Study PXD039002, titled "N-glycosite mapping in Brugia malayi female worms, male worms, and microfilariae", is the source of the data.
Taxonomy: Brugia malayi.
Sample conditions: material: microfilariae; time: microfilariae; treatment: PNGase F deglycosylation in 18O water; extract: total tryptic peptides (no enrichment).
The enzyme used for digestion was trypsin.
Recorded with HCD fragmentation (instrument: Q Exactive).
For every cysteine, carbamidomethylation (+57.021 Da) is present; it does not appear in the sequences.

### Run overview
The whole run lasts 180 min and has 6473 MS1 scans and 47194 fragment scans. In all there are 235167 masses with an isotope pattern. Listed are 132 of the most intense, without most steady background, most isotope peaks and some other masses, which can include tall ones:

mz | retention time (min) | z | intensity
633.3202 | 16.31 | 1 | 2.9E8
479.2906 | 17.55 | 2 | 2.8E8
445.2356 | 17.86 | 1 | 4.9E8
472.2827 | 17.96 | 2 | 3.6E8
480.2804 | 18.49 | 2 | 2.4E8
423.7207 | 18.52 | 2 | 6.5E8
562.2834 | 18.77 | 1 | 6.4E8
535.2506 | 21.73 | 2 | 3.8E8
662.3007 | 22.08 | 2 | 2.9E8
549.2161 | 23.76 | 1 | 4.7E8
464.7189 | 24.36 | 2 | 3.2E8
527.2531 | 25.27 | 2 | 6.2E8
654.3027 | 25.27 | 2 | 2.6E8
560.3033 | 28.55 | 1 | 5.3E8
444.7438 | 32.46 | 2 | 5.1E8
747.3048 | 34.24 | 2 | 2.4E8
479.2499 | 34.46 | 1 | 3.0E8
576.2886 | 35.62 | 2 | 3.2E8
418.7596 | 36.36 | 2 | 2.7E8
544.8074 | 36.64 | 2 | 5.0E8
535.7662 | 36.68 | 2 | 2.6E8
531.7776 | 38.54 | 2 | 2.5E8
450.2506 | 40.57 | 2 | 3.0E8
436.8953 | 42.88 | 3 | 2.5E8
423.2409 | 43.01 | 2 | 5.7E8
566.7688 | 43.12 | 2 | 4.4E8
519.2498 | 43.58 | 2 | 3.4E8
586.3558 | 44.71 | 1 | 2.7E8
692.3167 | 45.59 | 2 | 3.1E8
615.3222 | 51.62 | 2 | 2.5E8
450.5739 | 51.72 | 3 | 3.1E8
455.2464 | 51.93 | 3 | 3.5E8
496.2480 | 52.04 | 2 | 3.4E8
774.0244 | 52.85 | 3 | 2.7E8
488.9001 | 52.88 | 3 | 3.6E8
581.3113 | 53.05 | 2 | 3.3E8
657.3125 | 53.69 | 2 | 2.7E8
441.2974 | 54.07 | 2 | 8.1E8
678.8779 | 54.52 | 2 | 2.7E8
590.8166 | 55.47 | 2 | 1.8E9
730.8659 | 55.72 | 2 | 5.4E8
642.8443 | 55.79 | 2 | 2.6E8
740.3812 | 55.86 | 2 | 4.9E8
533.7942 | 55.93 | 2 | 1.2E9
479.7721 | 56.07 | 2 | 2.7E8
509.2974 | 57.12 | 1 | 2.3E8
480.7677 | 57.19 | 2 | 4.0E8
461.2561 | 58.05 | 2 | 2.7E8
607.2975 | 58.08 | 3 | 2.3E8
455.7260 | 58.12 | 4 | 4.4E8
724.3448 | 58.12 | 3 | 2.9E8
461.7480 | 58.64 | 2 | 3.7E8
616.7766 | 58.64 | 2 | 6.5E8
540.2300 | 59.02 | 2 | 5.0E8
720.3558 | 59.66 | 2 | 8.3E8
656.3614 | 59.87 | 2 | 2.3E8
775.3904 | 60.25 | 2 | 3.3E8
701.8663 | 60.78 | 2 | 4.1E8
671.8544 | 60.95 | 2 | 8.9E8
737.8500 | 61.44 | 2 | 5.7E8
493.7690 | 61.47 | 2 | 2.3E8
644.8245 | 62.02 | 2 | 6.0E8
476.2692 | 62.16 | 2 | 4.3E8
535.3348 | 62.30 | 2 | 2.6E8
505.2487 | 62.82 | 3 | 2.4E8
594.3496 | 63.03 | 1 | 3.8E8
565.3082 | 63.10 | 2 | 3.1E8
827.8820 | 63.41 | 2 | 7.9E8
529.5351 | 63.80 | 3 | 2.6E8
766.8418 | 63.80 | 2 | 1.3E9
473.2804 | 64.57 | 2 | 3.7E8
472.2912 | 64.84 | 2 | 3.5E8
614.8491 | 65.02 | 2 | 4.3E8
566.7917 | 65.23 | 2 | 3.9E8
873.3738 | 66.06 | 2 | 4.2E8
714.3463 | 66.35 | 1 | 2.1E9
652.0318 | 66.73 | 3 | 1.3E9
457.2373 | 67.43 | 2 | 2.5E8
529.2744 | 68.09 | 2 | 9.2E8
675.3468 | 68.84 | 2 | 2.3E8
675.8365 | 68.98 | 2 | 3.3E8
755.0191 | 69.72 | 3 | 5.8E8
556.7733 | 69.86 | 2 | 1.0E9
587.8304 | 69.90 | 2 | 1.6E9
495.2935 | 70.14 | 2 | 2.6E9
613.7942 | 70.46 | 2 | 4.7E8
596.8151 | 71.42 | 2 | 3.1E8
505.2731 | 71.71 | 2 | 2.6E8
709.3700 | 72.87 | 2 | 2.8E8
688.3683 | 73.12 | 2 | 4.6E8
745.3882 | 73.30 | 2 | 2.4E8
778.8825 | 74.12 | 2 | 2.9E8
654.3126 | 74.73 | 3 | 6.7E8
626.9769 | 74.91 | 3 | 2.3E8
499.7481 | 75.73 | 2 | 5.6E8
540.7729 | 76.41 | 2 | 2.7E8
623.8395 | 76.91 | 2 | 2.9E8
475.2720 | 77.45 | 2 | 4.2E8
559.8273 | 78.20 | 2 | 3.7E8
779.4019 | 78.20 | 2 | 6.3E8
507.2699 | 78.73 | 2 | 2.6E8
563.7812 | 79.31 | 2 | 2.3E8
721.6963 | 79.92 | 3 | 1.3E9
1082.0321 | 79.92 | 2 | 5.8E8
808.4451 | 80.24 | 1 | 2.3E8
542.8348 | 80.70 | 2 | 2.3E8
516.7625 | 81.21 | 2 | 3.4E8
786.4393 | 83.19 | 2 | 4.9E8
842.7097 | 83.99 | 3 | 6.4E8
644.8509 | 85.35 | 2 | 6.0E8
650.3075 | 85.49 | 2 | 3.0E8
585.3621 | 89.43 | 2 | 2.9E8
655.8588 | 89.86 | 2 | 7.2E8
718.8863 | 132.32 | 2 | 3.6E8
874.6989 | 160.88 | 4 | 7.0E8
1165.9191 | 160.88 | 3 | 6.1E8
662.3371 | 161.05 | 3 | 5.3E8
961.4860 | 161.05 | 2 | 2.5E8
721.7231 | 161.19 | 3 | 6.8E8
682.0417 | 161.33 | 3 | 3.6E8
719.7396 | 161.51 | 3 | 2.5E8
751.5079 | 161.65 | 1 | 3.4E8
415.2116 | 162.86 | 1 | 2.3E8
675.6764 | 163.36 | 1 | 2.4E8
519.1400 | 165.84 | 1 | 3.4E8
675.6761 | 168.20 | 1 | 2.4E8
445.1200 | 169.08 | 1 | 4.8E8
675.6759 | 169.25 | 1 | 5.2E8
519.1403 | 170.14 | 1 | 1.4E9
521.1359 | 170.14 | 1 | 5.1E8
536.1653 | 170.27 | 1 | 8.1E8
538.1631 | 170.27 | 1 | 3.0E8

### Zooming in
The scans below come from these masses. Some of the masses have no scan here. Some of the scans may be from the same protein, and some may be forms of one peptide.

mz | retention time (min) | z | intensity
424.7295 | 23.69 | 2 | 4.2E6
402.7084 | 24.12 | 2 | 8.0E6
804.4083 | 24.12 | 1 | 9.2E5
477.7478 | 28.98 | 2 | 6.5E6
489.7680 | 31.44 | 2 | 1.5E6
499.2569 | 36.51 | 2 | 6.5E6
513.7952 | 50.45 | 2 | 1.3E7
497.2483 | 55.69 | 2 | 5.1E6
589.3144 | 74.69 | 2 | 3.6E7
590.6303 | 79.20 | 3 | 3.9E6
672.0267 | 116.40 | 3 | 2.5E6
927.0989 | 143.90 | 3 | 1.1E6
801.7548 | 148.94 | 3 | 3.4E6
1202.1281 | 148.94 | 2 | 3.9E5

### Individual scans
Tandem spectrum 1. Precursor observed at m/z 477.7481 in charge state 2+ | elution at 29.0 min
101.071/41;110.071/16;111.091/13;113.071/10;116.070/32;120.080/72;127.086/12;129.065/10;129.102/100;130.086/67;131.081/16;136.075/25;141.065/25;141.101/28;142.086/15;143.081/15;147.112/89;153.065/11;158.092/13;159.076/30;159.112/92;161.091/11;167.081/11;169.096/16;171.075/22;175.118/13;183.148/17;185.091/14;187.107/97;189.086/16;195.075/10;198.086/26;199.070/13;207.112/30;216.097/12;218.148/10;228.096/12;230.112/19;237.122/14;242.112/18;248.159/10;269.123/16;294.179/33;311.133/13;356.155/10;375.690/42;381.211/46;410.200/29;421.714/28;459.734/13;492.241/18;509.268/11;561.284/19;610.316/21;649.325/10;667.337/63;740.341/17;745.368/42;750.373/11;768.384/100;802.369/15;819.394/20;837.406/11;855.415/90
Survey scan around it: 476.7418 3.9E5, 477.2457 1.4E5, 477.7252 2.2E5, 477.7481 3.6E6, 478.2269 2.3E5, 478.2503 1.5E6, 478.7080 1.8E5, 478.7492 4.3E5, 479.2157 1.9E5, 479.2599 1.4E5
Matched peaks: immonium Q at 101.071; immonium F at 120.080; y(1)-H2O at 129.102; y(1)-NH3 at 130.086; int(TG-CO) at 131.081; int(TG-H2O) at 141.065; y(1) at 147.112; int(TG) at 159.076; a(2) at 159.112; int(ST-CO) at 161.091; b(2)-H2O at 169.096; int(ST-H2O) at 171.075; b(2) at 187.107; int(ST) at 189.086; int(QS-H2O) at 198.086; int(QS) at 216.097; int(TQ) at 230.112; y(2) at 294.179; y(7)-H2O++ at 375.690; y(3) at 381.211; y(4)-NH3 at 492.241; y(4) at 509.268; y(5) at 610.316; y(6)-H2O at 649.325; y(6) at 667.337; y(7)-H2O at 750.373; y(7) at 768.384; y(8)-H2O at 837.406; y(8) at 855.415
Putative IDs:
  VSTGTQSFK, 0.99
Source protein: ATP synthase-coupling factor 6, mitochondrial (Bma-atp-4, A0A0J9XN77)

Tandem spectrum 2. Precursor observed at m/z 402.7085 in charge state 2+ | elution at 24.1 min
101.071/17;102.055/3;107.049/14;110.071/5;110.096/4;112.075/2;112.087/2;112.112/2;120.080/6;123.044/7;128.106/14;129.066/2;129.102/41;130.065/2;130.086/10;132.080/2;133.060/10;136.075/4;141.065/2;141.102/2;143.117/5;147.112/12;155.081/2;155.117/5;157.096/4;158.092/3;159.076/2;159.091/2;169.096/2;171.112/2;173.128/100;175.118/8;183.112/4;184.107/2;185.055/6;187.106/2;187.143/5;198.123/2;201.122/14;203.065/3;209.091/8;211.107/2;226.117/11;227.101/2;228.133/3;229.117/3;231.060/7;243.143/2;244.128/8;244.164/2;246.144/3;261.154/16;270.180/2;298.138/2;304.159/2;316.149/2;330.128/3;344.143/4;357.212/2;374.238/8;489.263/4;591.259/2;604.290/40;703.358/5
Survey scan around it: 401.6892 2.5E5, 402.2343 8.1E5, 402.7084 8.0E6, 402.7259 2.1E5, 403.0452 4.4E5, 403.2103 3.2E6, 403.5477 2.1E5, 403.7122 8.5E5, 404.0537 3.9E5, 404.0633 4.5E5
Matched peaks: y(1)-H2O at 129.102; y(1)-NH3 at 130.086; y(1) at 147.112; a(2) at 173.128; b(2)-H2O at 183.112; b(2) at 201.122; int(DD-CO) at 203.065; int(LN) at 228.133; int(DL) at 229.117; int(DD) at 231.060; y(2)-H2O at 243.143; y(2)-NH3 at 244.128; y(2) at 261.154; b(3)-H2O at 298.138; b(3) at 316.149; int(VDD) at 330.128; int(DDL) at 344.143; y(3)-NH3 at 357.212; y(3) at 374.238; y(4) at 489.263; y(5) at 604.290; y(6) at 703.358
Putative IDs:
  TVDDLNK, 0.99
Source protein: ATP synthase-coupling factor 6, mitochondrial (Bma-atp-4, A0A0J9XN77)

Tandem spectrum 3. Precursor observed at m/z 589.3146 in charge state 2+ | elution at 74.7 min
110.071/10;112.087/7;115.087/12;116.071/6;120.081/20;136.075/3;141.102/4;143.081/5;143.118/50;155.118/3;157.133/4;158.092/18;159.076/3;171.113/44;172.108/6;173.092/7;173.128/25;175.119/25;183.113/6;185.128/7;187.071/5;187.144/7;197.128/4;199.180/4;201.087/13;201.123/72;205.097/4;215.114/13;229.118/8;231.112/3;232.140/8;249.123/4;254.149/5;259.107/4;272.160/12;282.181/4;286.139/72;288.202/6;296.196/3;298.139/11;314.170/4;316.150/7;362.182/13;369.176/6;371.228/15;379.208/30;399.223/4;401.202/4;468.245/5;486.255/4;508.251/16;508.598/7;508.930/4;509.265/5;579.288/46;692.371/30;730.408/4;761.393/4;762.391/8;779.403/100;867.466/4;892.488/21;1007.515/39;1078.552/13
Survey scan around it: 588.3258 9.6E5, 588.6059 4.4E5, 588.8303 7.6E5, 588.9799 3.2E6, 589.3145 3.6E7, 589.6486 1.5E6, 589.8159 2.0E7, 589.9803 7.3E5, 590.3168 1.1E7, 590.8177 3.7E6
Matched peaks: immonium R-NH3 at 112.087; immonium F at 120.081; a(2) at 143.118; int(LA-CO) at 157.133; y(1)-NH3 at 158.092; int(AD-CO) at 159.076; b(2) at 171.113; int(AE-CO) at 173.092; int(IS-CO) at 173.128; y(1) at 175.119; int(IS-H2O) at 183.113; int(LA) at 185.128; int(AD) at 187.071; int(AE) at 201.087; int(IS) at 201.123; int(FG) at 205.097; y(2)-NH3 at 215.114; int(DI) at 229.118; y(2) at 232.140; int(SLA-H2O) at 254.149; int(SLA) at 272.160; b(3) at 286.139; int(DIS-H2O) at 298.139; int(LAE) at 314.170; int(DIS) at 316.150; y(3)-NH3 at 362.182; a(4) at 371.228; y(3) at 379.208; b(4) at 399.223; int(SLAE) at 401.202; b(5)-H2O at 468.245; b(5) at 486.255; y(4) at 508.251; y(5) at 579.288; y(6) at 692.371; y(7)-H2O at 761.393; y(7) at 779.403; y(8) at 892.488; y(9) at 1007.515; y(10) at 1078.552
Putative IDs:
  VADISLAEFGR, 0.99
Source protein: Adenosylhomocysteinase (Bm13840, A0A1I9G5Y4)

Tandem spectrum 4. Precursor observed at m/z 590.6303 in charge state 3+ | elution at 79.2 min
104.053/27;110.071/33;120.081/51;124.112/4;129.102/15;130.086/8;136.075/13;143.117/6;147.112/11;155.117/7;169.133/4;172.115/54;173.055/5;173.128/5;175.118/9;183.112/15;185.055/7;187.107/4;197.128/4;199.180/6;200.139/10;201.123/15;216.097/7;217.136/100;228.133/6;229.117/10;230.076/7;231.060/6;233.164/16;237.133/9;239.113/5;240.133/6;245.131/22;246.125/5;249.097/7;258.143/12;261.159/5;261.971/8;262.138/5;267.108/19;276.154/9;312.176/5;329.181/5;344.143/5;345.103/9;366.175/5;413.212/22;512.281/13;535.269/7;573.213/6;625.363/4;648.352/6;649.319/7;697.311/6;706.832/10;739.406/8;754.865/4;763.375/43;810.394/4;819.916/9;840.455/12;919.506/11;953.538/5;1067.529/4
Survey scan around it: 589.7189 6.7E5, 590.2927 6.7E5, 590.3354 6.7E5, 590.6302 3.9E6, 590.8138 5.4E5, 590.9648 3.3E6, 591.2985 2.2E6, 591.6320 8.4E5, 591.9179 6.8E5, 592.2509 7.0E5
Matched peaks: immonium M at 104.053; immonium H at 110.071; y(1)-H2O at 129.102; y(1)-NH3 at 130.086; y(1) at 147.112; int(DG) at 173.055; int(NI-CO) at 200.139; int(LD-CO) at 201.123; int(TN) at 216.097; a(2) at 217.136; int(NI) at 228.133; int(LD) at 229.117; int(DGG) at 230.076; int(DD) at 231.060; int(VH) at 237.133; int(HE-CO) at 239.113; b(2) at 245.131; int(HE-H2O) at 249.097; y(2)-H2O at 258.143; int(HE) at 267.108; y(2) at 276.154; int(LTN) at 329.181; int(LDD) at 344.143; int(DDGG) at 345.103; int(VHE) at 366.175; y(3) at 413.212; y(4) at 512.281; y(5) at 625.363; y(12)++ at 649.319; y(13)++ at 706.832; y(6) at 739.406; y(14)-NH3++ at 754.865; y(14)++ at 763.375; y(15)++ at 819.916; y(7) at 840.455; y(8) at 953.538
Putative IDs:
  MILDDGGDLTNIVHEK, 0.99
Source protein: Adenosylhomocysteinase (Bm13840, A0A1I9G5Y4)

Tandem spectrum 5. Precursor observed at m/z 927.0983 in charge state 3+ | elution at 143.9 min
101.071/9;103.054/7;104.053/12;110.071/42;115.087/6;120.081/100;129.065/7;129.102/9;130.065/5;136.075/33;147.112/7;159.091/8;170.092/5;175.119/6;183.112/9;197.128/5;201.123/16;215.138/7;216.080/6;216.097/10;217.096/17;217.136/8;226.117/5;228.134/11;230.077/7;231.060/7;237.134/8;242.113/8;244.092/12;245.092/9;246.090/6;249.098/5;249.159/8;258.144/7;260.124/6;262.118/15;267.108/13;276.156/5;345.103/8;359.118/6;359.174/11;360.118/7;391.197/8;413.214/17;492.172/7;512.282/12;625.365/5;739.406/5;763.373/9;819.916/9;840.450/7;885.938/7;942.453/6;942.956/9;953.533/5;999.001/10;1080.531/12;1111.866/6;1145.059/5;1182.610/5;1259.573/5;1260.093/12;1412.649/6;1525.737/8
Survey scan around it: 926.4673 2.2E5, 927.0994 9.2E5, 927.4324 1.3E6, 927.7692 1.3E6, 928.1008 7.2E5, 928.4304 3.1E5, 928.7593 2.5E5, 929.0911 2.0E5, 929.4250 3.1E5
Against scan 4, this peptide measures about 1009.40 Da heavier. Recurring here: that scan's y(3), y(4), y(5), y(6), y(7), y(8), y(14)++ and y(15)++.
Matched peaks: immonium Q at 101.071; immonium M at 104.053; immonium H at 110.071; immonium F at 120.081; y(1)-H2O at 129.102; immonium Y at 136.075; y(1) at 147.112; int(LT-H2O) at 197.128; int(LT) at 215.138; int(TN) at 216.097; int(LN) at 228.134; int(ND) at 230.077; int(DD) at 231.060; int(VH) at 237.134; int(DQ) at 244.092; b(2)-NH3 at 245.092; int(NM) at 246.090; int(HE-H2O) at 249.098; y(2)-H2O at 258.144; b(2) at 262.118; int(HE) at 267.108; y(2) at 276.156; int(NDD) at 345.103; int(DDQ) at 359.118; int(LNM) at 359.174; b(3)-NH3 at 360.118; int(YLN) at 391.197; y(3) at 413.214; b(4) at 492.172; y(4) at 512.282; y(5) at 625.365; y(6) at 739.406; y(14)++ at 763.373; y(15)++ at 819.916; y(7) at 840.450; y(17)++ at 942.453; y(17)++ M+1 at 942.956; y(8) at 953.533; y(18)++ at 999.001; y(19)++ at 1080.531; y(11) at 1182.610; y(22)++ at 1259.573; y(13) at 1412.649; y(14) at 1525.737
Putative IDs:
  FNDDQYLNMILDDGGDLTNIVHEK, 0.99
Source protein: Adenosylhomocysteinase (Bm13840, A0A1I9G5Y4)

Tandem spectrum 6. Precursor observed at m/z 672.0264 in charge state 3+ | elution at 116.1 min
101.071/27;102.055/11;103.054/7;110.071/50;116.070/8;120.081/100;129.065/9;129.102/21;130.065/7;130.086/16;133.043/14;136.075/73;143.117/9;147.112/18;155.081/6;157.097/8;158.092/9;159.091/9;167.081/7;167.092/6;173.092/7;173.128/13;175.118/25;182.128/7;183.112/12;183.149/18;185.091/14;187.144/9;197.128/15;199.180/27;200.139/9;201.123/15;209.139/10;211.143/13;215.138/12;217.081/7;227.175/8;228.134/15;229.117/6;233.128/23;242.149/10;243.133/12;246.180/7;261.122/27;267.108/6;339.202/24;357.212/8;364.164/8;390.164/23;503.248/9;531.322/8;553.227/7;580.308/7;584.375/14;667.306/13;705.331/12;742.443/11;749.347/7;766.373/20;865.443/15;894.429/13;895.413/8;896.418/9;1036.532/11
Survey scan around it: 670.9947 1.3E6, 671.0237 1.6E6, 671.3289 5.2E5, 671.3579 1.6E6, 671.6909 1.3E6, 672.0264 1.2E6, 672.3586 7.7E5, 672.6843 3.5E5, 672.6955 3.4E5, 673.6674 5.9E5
Matched peaks: immonium E at 102.055; immonium H at 110.071; y(1)-H2O at 129.102; y(1)-NH3 at 130.086; immonium C(cam) at 133.043; y(1) at 147.112; a(2) at 187.144; b(2)-H2O at 197.128; b(2) at 215.138; y(3) at 364.164; b(5) at 580.308; y(6) at 667.306; y(7)-NH3 at 749.347; y(7) at 766.373; y(8) at 865.443; b(10) at 1036.532
Putative IDs:
  TLEHVASIANIVVTTTGCK, 0.90
Source protein: Adenosylhomocysteinase (Bm13840, A0A1I9G5Y4)
Probable second peptide in the scan: YPYELTQINFASPLQVK, 3+, precursor 671.02. Ions: y(2) at 246.180; b(2) at 261.122; b(4) at 553.227; y(5) at 584.375; y(7) at 742.443; b(7) at 895.413

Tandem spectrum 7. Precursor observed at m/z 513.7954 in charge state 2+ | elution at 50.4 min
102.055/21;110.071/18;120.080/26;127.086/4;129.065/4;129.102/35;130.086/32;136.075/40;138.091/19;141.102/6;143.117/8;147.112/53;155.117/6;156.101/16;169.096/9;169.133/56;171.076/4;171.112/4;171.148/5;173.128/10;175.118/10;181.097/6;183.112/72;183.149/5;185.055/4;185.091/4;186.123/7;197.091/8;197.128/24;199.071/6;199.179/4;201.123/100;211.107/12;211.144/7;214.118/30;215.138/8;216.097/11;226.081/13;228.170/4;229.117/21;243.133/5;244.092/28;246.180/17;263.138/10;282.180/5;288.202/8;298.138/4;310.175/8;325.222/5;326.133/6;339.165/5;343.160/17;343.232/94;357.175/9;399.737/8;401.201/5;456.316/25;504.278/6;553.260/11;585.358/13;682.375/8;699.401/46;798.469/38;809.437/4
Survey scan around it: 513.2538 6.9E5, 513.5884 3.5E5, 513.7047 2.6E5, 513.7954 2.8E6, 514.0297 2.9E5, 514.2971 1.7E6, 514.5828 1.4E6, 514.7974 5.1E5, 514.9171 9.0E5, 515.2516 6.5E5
Matched peaks: a(1) at 102.055; y(1)-H2O at 129.102; y(1)-NH3 at 130.086; y(1) at 147.112; int(PV-CO) at 169.133; int(LP-CO) at 183.149; int(VN-CO) at 186.123; int(PV) at 197.128; a(2) at 201.123; b(2)-H2O at 211.107; int(LP) at 211.144; int(VN) at 214.118; int(EL-CO) at 215.138; int(NE-CO) at 216.097; int(NE-H2O) at 226.081; y(2)-H2O at 228.170; b(2) at 229.117; int(EL) at 243.133; int(NE) at 244.092; y(2) at 246.180; b(3)-H2O at 310.175; y(3)-H2O at 325.222; int(NEL-H2O) at 339.165; int(VNE) at 343.160; y(3) at 343.232; int(NEL) at 357.175; y(7)++ at 399.737; y(4) at 456.316; b(5)-H2O at 553.260; y(5) at 585.358; y(6)-NH3 at 682.375; y(6) at 699.401; y(7) at 798.469
Putative IDs:
  EVVNELPVK, 0.99
Source protein: ATP synthase-coupling factor 6, mitochondrial (Bma-atp-4, A0A0J9XN77)

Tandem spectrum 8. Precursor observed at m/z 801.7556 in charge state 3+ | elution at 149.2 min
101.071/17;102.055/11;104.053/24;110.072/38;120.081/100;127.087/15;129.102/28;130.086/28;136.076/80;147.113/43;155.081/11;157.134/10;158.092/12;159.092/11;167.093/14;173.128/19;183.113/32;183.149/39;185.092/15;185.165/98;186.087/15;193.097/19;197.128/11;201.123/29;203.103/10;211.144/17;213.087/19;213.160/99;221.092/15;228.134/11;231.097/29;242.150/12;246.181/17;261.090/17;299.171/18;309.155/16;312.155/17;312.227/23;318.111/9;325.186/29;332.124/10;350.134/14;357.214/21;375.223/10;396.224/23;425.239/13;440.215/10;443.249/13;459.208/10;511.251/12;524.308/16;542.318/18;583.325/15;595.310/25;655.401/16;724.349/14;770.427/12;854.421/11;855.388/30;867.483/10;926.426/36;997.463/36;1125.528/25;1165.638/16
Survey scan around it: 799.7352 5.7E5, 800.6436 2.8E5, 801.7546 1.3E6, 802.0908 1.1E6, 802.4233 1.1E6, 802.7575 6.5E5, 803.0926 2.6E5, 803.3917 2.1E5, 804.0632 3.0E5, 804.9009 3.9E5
Matched peaks: immonium Q at 101.071; immonium E at 102.055; immonium M at 104.053; y(1)-H2O at 129.102; y(1)-NH3 at 130.086; immonium Y at 136.076; y(1) at 147.113; int(NA-CO) at 158.092; int(VT-CO) at 173.128; int(VT-H2O) at 183.113; int(PI-CO) at 183.149; int(DP-CO) at 185.092; a(2) at 185.165; int(NA) at 186.087; int(GY-CO) at 193.097; int(VT) at 201.123; int(TE-CO) at 203.103; int(PI) at 211.144; int(DP) at 213.087; b(2) at 213.160; int(GY) at 221.092; int(IN) at 228.134; int(TE) at 231.097; int(LQ) at 242.150; y(2) at 246.181; int(ME) at 261.090; int(INA) at 299.171; b(3) at 312.227; int(MEG) at 318.111; int(PIN) at 325.186; int(EGY-H2O) at 332.124; int(EGY) at 350.134; y(3)-H2O at 357.214; y(3) at 375.223; int(PINA) at 396.224; int(DPIN) at 440.215; int(IVTE) at 443.249; int(TEID) at 459.208; b(5)-H2O at 524.308; b(5) at 542.318; y(5) at 595.310; b(6) at 655.401; y(6) at 724.349; b(7) at 770.427; y(7) at 855.388; b(8) at 867.483; y(8) at 926.426; y(9) at 997.463; y(10) at 1125.528; b(11) at 1165.638
Putative IDs:
  VIVTEIDPINALQAAMEGYEVK, 0.99
Source protein: Adenosylhomocysteinase (Bm13840, A0A1I9G5Y4)

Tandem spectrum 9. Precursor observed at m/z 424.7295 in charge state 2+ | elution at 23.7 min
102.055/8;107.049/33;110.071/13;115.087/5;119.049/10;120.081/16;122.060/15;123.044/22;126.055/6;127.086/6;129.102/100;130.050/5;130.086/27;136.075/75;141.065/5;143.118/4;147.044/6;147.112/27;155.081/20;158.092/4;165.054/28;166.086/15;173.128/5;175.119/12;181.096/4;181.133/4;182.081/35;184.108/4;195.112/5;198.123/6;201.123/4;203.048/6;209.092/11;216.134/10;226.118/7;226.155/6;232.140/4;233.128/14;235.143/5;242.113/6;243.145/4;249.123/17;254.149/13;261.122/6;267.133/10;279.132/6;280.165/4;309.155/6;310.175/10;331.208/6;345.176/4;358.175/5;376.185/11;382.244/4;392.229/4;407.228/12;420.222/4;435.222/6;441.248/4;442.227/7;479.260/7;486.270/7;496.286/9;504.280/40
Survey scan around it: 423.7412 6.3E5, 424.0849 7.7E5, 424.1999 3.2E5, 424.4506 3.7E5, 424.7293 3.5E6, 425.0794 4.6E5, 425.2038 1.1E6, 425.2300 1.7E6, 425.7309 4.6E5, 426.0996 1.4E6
Matched peaks: a(1) at 102.055; y(1)-H2O at 129.102; b(1) at 130.050; y(1)-NH3 at 130.086; immonium Y at 136.075; y(1) at 147.112; y(2) at 310.175; b(3) at 345.176; int(PPY) at 358.175; y(3) at 407.228; b(4) at 442.227; y(4)-H2O at 486.270; y(4) at 504.280
Putative IDs:
  [Acetyl]-SSKPPYK, 0.99
Source protein: Adenosylhomocysteinase (Bm13840, A0A1I9G5Y4)

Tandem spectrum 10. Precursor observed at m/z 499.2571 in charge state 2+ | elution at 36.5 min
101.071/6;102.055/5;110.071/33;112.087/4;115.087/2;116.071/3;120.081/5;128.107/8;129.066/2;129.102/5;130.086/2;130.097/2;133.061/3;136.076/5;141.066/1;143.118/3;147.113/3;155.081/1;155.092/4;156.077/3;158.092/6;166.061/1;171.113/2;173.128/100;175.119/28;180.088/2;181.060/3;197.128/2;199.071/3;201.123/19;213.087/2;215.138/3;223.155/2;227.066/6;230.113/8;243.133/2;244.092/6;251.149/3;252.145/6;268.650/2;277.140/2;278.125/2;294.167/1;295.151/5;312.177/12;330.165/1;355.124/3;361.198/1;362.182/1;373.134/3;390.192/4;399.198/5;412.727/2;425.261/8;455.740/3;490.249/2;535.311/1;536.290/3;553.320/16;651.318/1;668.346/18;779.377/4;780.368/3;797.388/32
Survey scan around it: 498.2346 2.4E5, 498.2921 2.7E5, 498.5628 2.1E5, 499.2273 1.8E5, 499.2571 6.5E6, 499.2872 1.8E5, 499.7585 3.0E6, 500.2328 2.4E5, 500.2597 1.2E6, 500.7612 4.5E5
Matched peaks: immonium Q at 101.071; immonium E at 102.055; immonium H at 110.071; immonium R-NH3 at 112.087; y(1)-NH3 at 158.092; a(2) at 173.128; y(1) at 175.119; b(2) at 201.123; int(LE-CO) at 215.138; int(LH-CO) at 223.155; int(LE) at 243.133; int(DQ) at 244.092; int(LH) at 251.149; y(4)-NH3++ at 268.650; y(2)-H2O at 294.167; y(2)-NH3 at 295.151; y(2) at 312.177; b(3) at 330.165; int(EDQ-H2O) at 355.124; int(EDQ) at 373.134; y(6)-H2O++ at 390.192; y(6)++ at 399.198; y(3) at 425.261; y(7)++ at 455.740; precursor-H2O++ at 490.249; y(4)-H2O at 535.311; y(4)-NH3 at 536.290; y(4) at 553.320; y(5)-NH3 at 651.318; y(5) at 668.346; y(6)-H2O at 779.377; y(6)-NH3 at 780.368; y(6) at 797.388
Putative IDs:
  SLEDQLHR, 0.99
Source protein: ATP synthase-coupling factor 6, mitochondrial (Bma-atp-4, A0A0J9XN77)

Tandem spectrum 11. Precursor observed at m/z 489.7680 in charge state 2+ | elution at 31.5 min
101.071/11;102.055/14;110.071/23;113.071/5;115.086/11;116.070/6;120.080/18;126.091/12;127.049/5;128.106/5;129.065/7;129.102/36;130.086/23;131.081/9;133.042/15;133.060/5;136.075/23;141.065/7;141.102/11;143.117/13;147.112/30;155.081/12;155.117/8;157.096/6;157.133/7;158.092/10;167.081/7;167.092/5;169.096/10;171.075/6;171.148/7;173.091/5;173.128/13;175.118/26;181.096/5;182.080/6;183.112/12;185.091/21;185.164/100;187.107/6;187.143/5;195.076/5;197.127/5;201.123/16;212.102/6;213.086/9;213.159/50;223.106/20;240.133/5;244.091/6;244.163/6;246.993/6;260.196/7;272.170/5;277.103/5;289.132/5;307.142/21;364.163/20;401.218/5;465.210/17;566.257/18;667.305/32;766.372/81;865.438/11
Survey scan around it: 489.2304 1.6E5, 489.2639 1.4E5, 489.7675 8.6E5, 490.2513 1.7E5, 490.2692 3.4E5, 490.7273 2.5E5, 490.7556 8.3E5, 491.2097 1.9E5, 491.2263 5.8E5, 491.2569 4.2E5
Compared with scan 6, this peptide measures about 1035.54 Da lighter. Recurring here: scan 6's y(1), y(3), y(6), y(7) and y(8).
Matched peaks: y(1)-H2O at 129.102; y(1)-NH3 at 130.086; immonium C(cam) at 133.042; y(1) at 147.112; int(VT-CO) at 173.128; int(VT-H2O) at 183.112; a(2) at 185.164; int(VT) at 201.123; b(2) at 213.159; y(2)-H2O at 289.132; y(2) at 307.142; y(3) at 364.163; y(4) at 465.210; y(5) at 566.257; y(6) at 667.305; y(7) at 766.372; y(8) at 865.438
Putative IDs:
  IVVTTTGCK, 0.99
Source protein: Adenosylhomocysteinase (Bm13840, A0A1I9G5Y4)

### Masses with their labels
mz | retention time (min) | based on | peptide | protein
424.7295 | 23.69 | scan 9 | [Acetyl]-SSKPPYK | Adenosylhomocysteinase (A0A1I9G5Y4)
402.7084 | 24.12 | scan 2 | TVDDLNK | Bma-atp-4
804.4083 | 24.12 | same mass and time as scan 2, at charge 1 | TVDDLNK | Bma-atp-4
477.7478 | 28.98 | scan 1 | VSTGTQSFK | Bma-atp-4
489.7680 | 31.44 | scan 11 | IVVTTTGCK | Adenosylhomocysteinase (A0A1I9G5Y4)
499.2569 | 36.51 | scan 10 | SLEDQLHR | Bma-atp-4
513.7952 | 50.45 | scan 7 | EVVNELPVK | Bma-atp-4
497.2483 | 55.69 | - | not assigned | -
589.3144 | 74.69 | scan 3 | VADISLAEFGR | Adenosylhomocysteinase (A0A1I9G5Y4)
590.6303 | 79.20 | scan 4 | MILDDGGDLTNIVHEK | Adenosylhomocysteinase (A0A1I9G5Y4)
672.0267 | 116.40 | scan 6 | TLEHVASIANIVVTTTGCK | Adenosylhomocysteinase (A0A1I9G5Y4)
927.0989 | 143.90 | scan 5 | FNDDQYLNMILDDGGDLTNIVHEK | Adenosylhomocysteinase (A0A1I9G5Y4)
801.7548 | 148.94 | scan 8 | VIVTEIDPINALQAAMEGYEVK | Adenosylhomocysteinase (A0A1I9G5Y4)
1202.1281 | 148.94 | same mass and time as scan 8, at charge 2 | VIVTEIDPINALQAAMEGYEVK | Adenosylhomocysteinase (A0A1I9G5Y4)

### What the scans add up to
- Scans 1, 2, 7 and 10: 4 peptides of ATP synthase-coupling factor 6, mitochondrial (Bma-atp-4, A0A0J9XN77). These scans cover residues 41-49, 86-93, 104-112 and 131-137 of its 169 residues.
- Scans 3, 4, 5, 6, 8, 9 and 11: 7 peptides of Adenosylhomocysteinase (Bm13840, A0A1I9G5Y4). These scans cover residues 3-20, 121-144 and 241-281 of its 437 residues.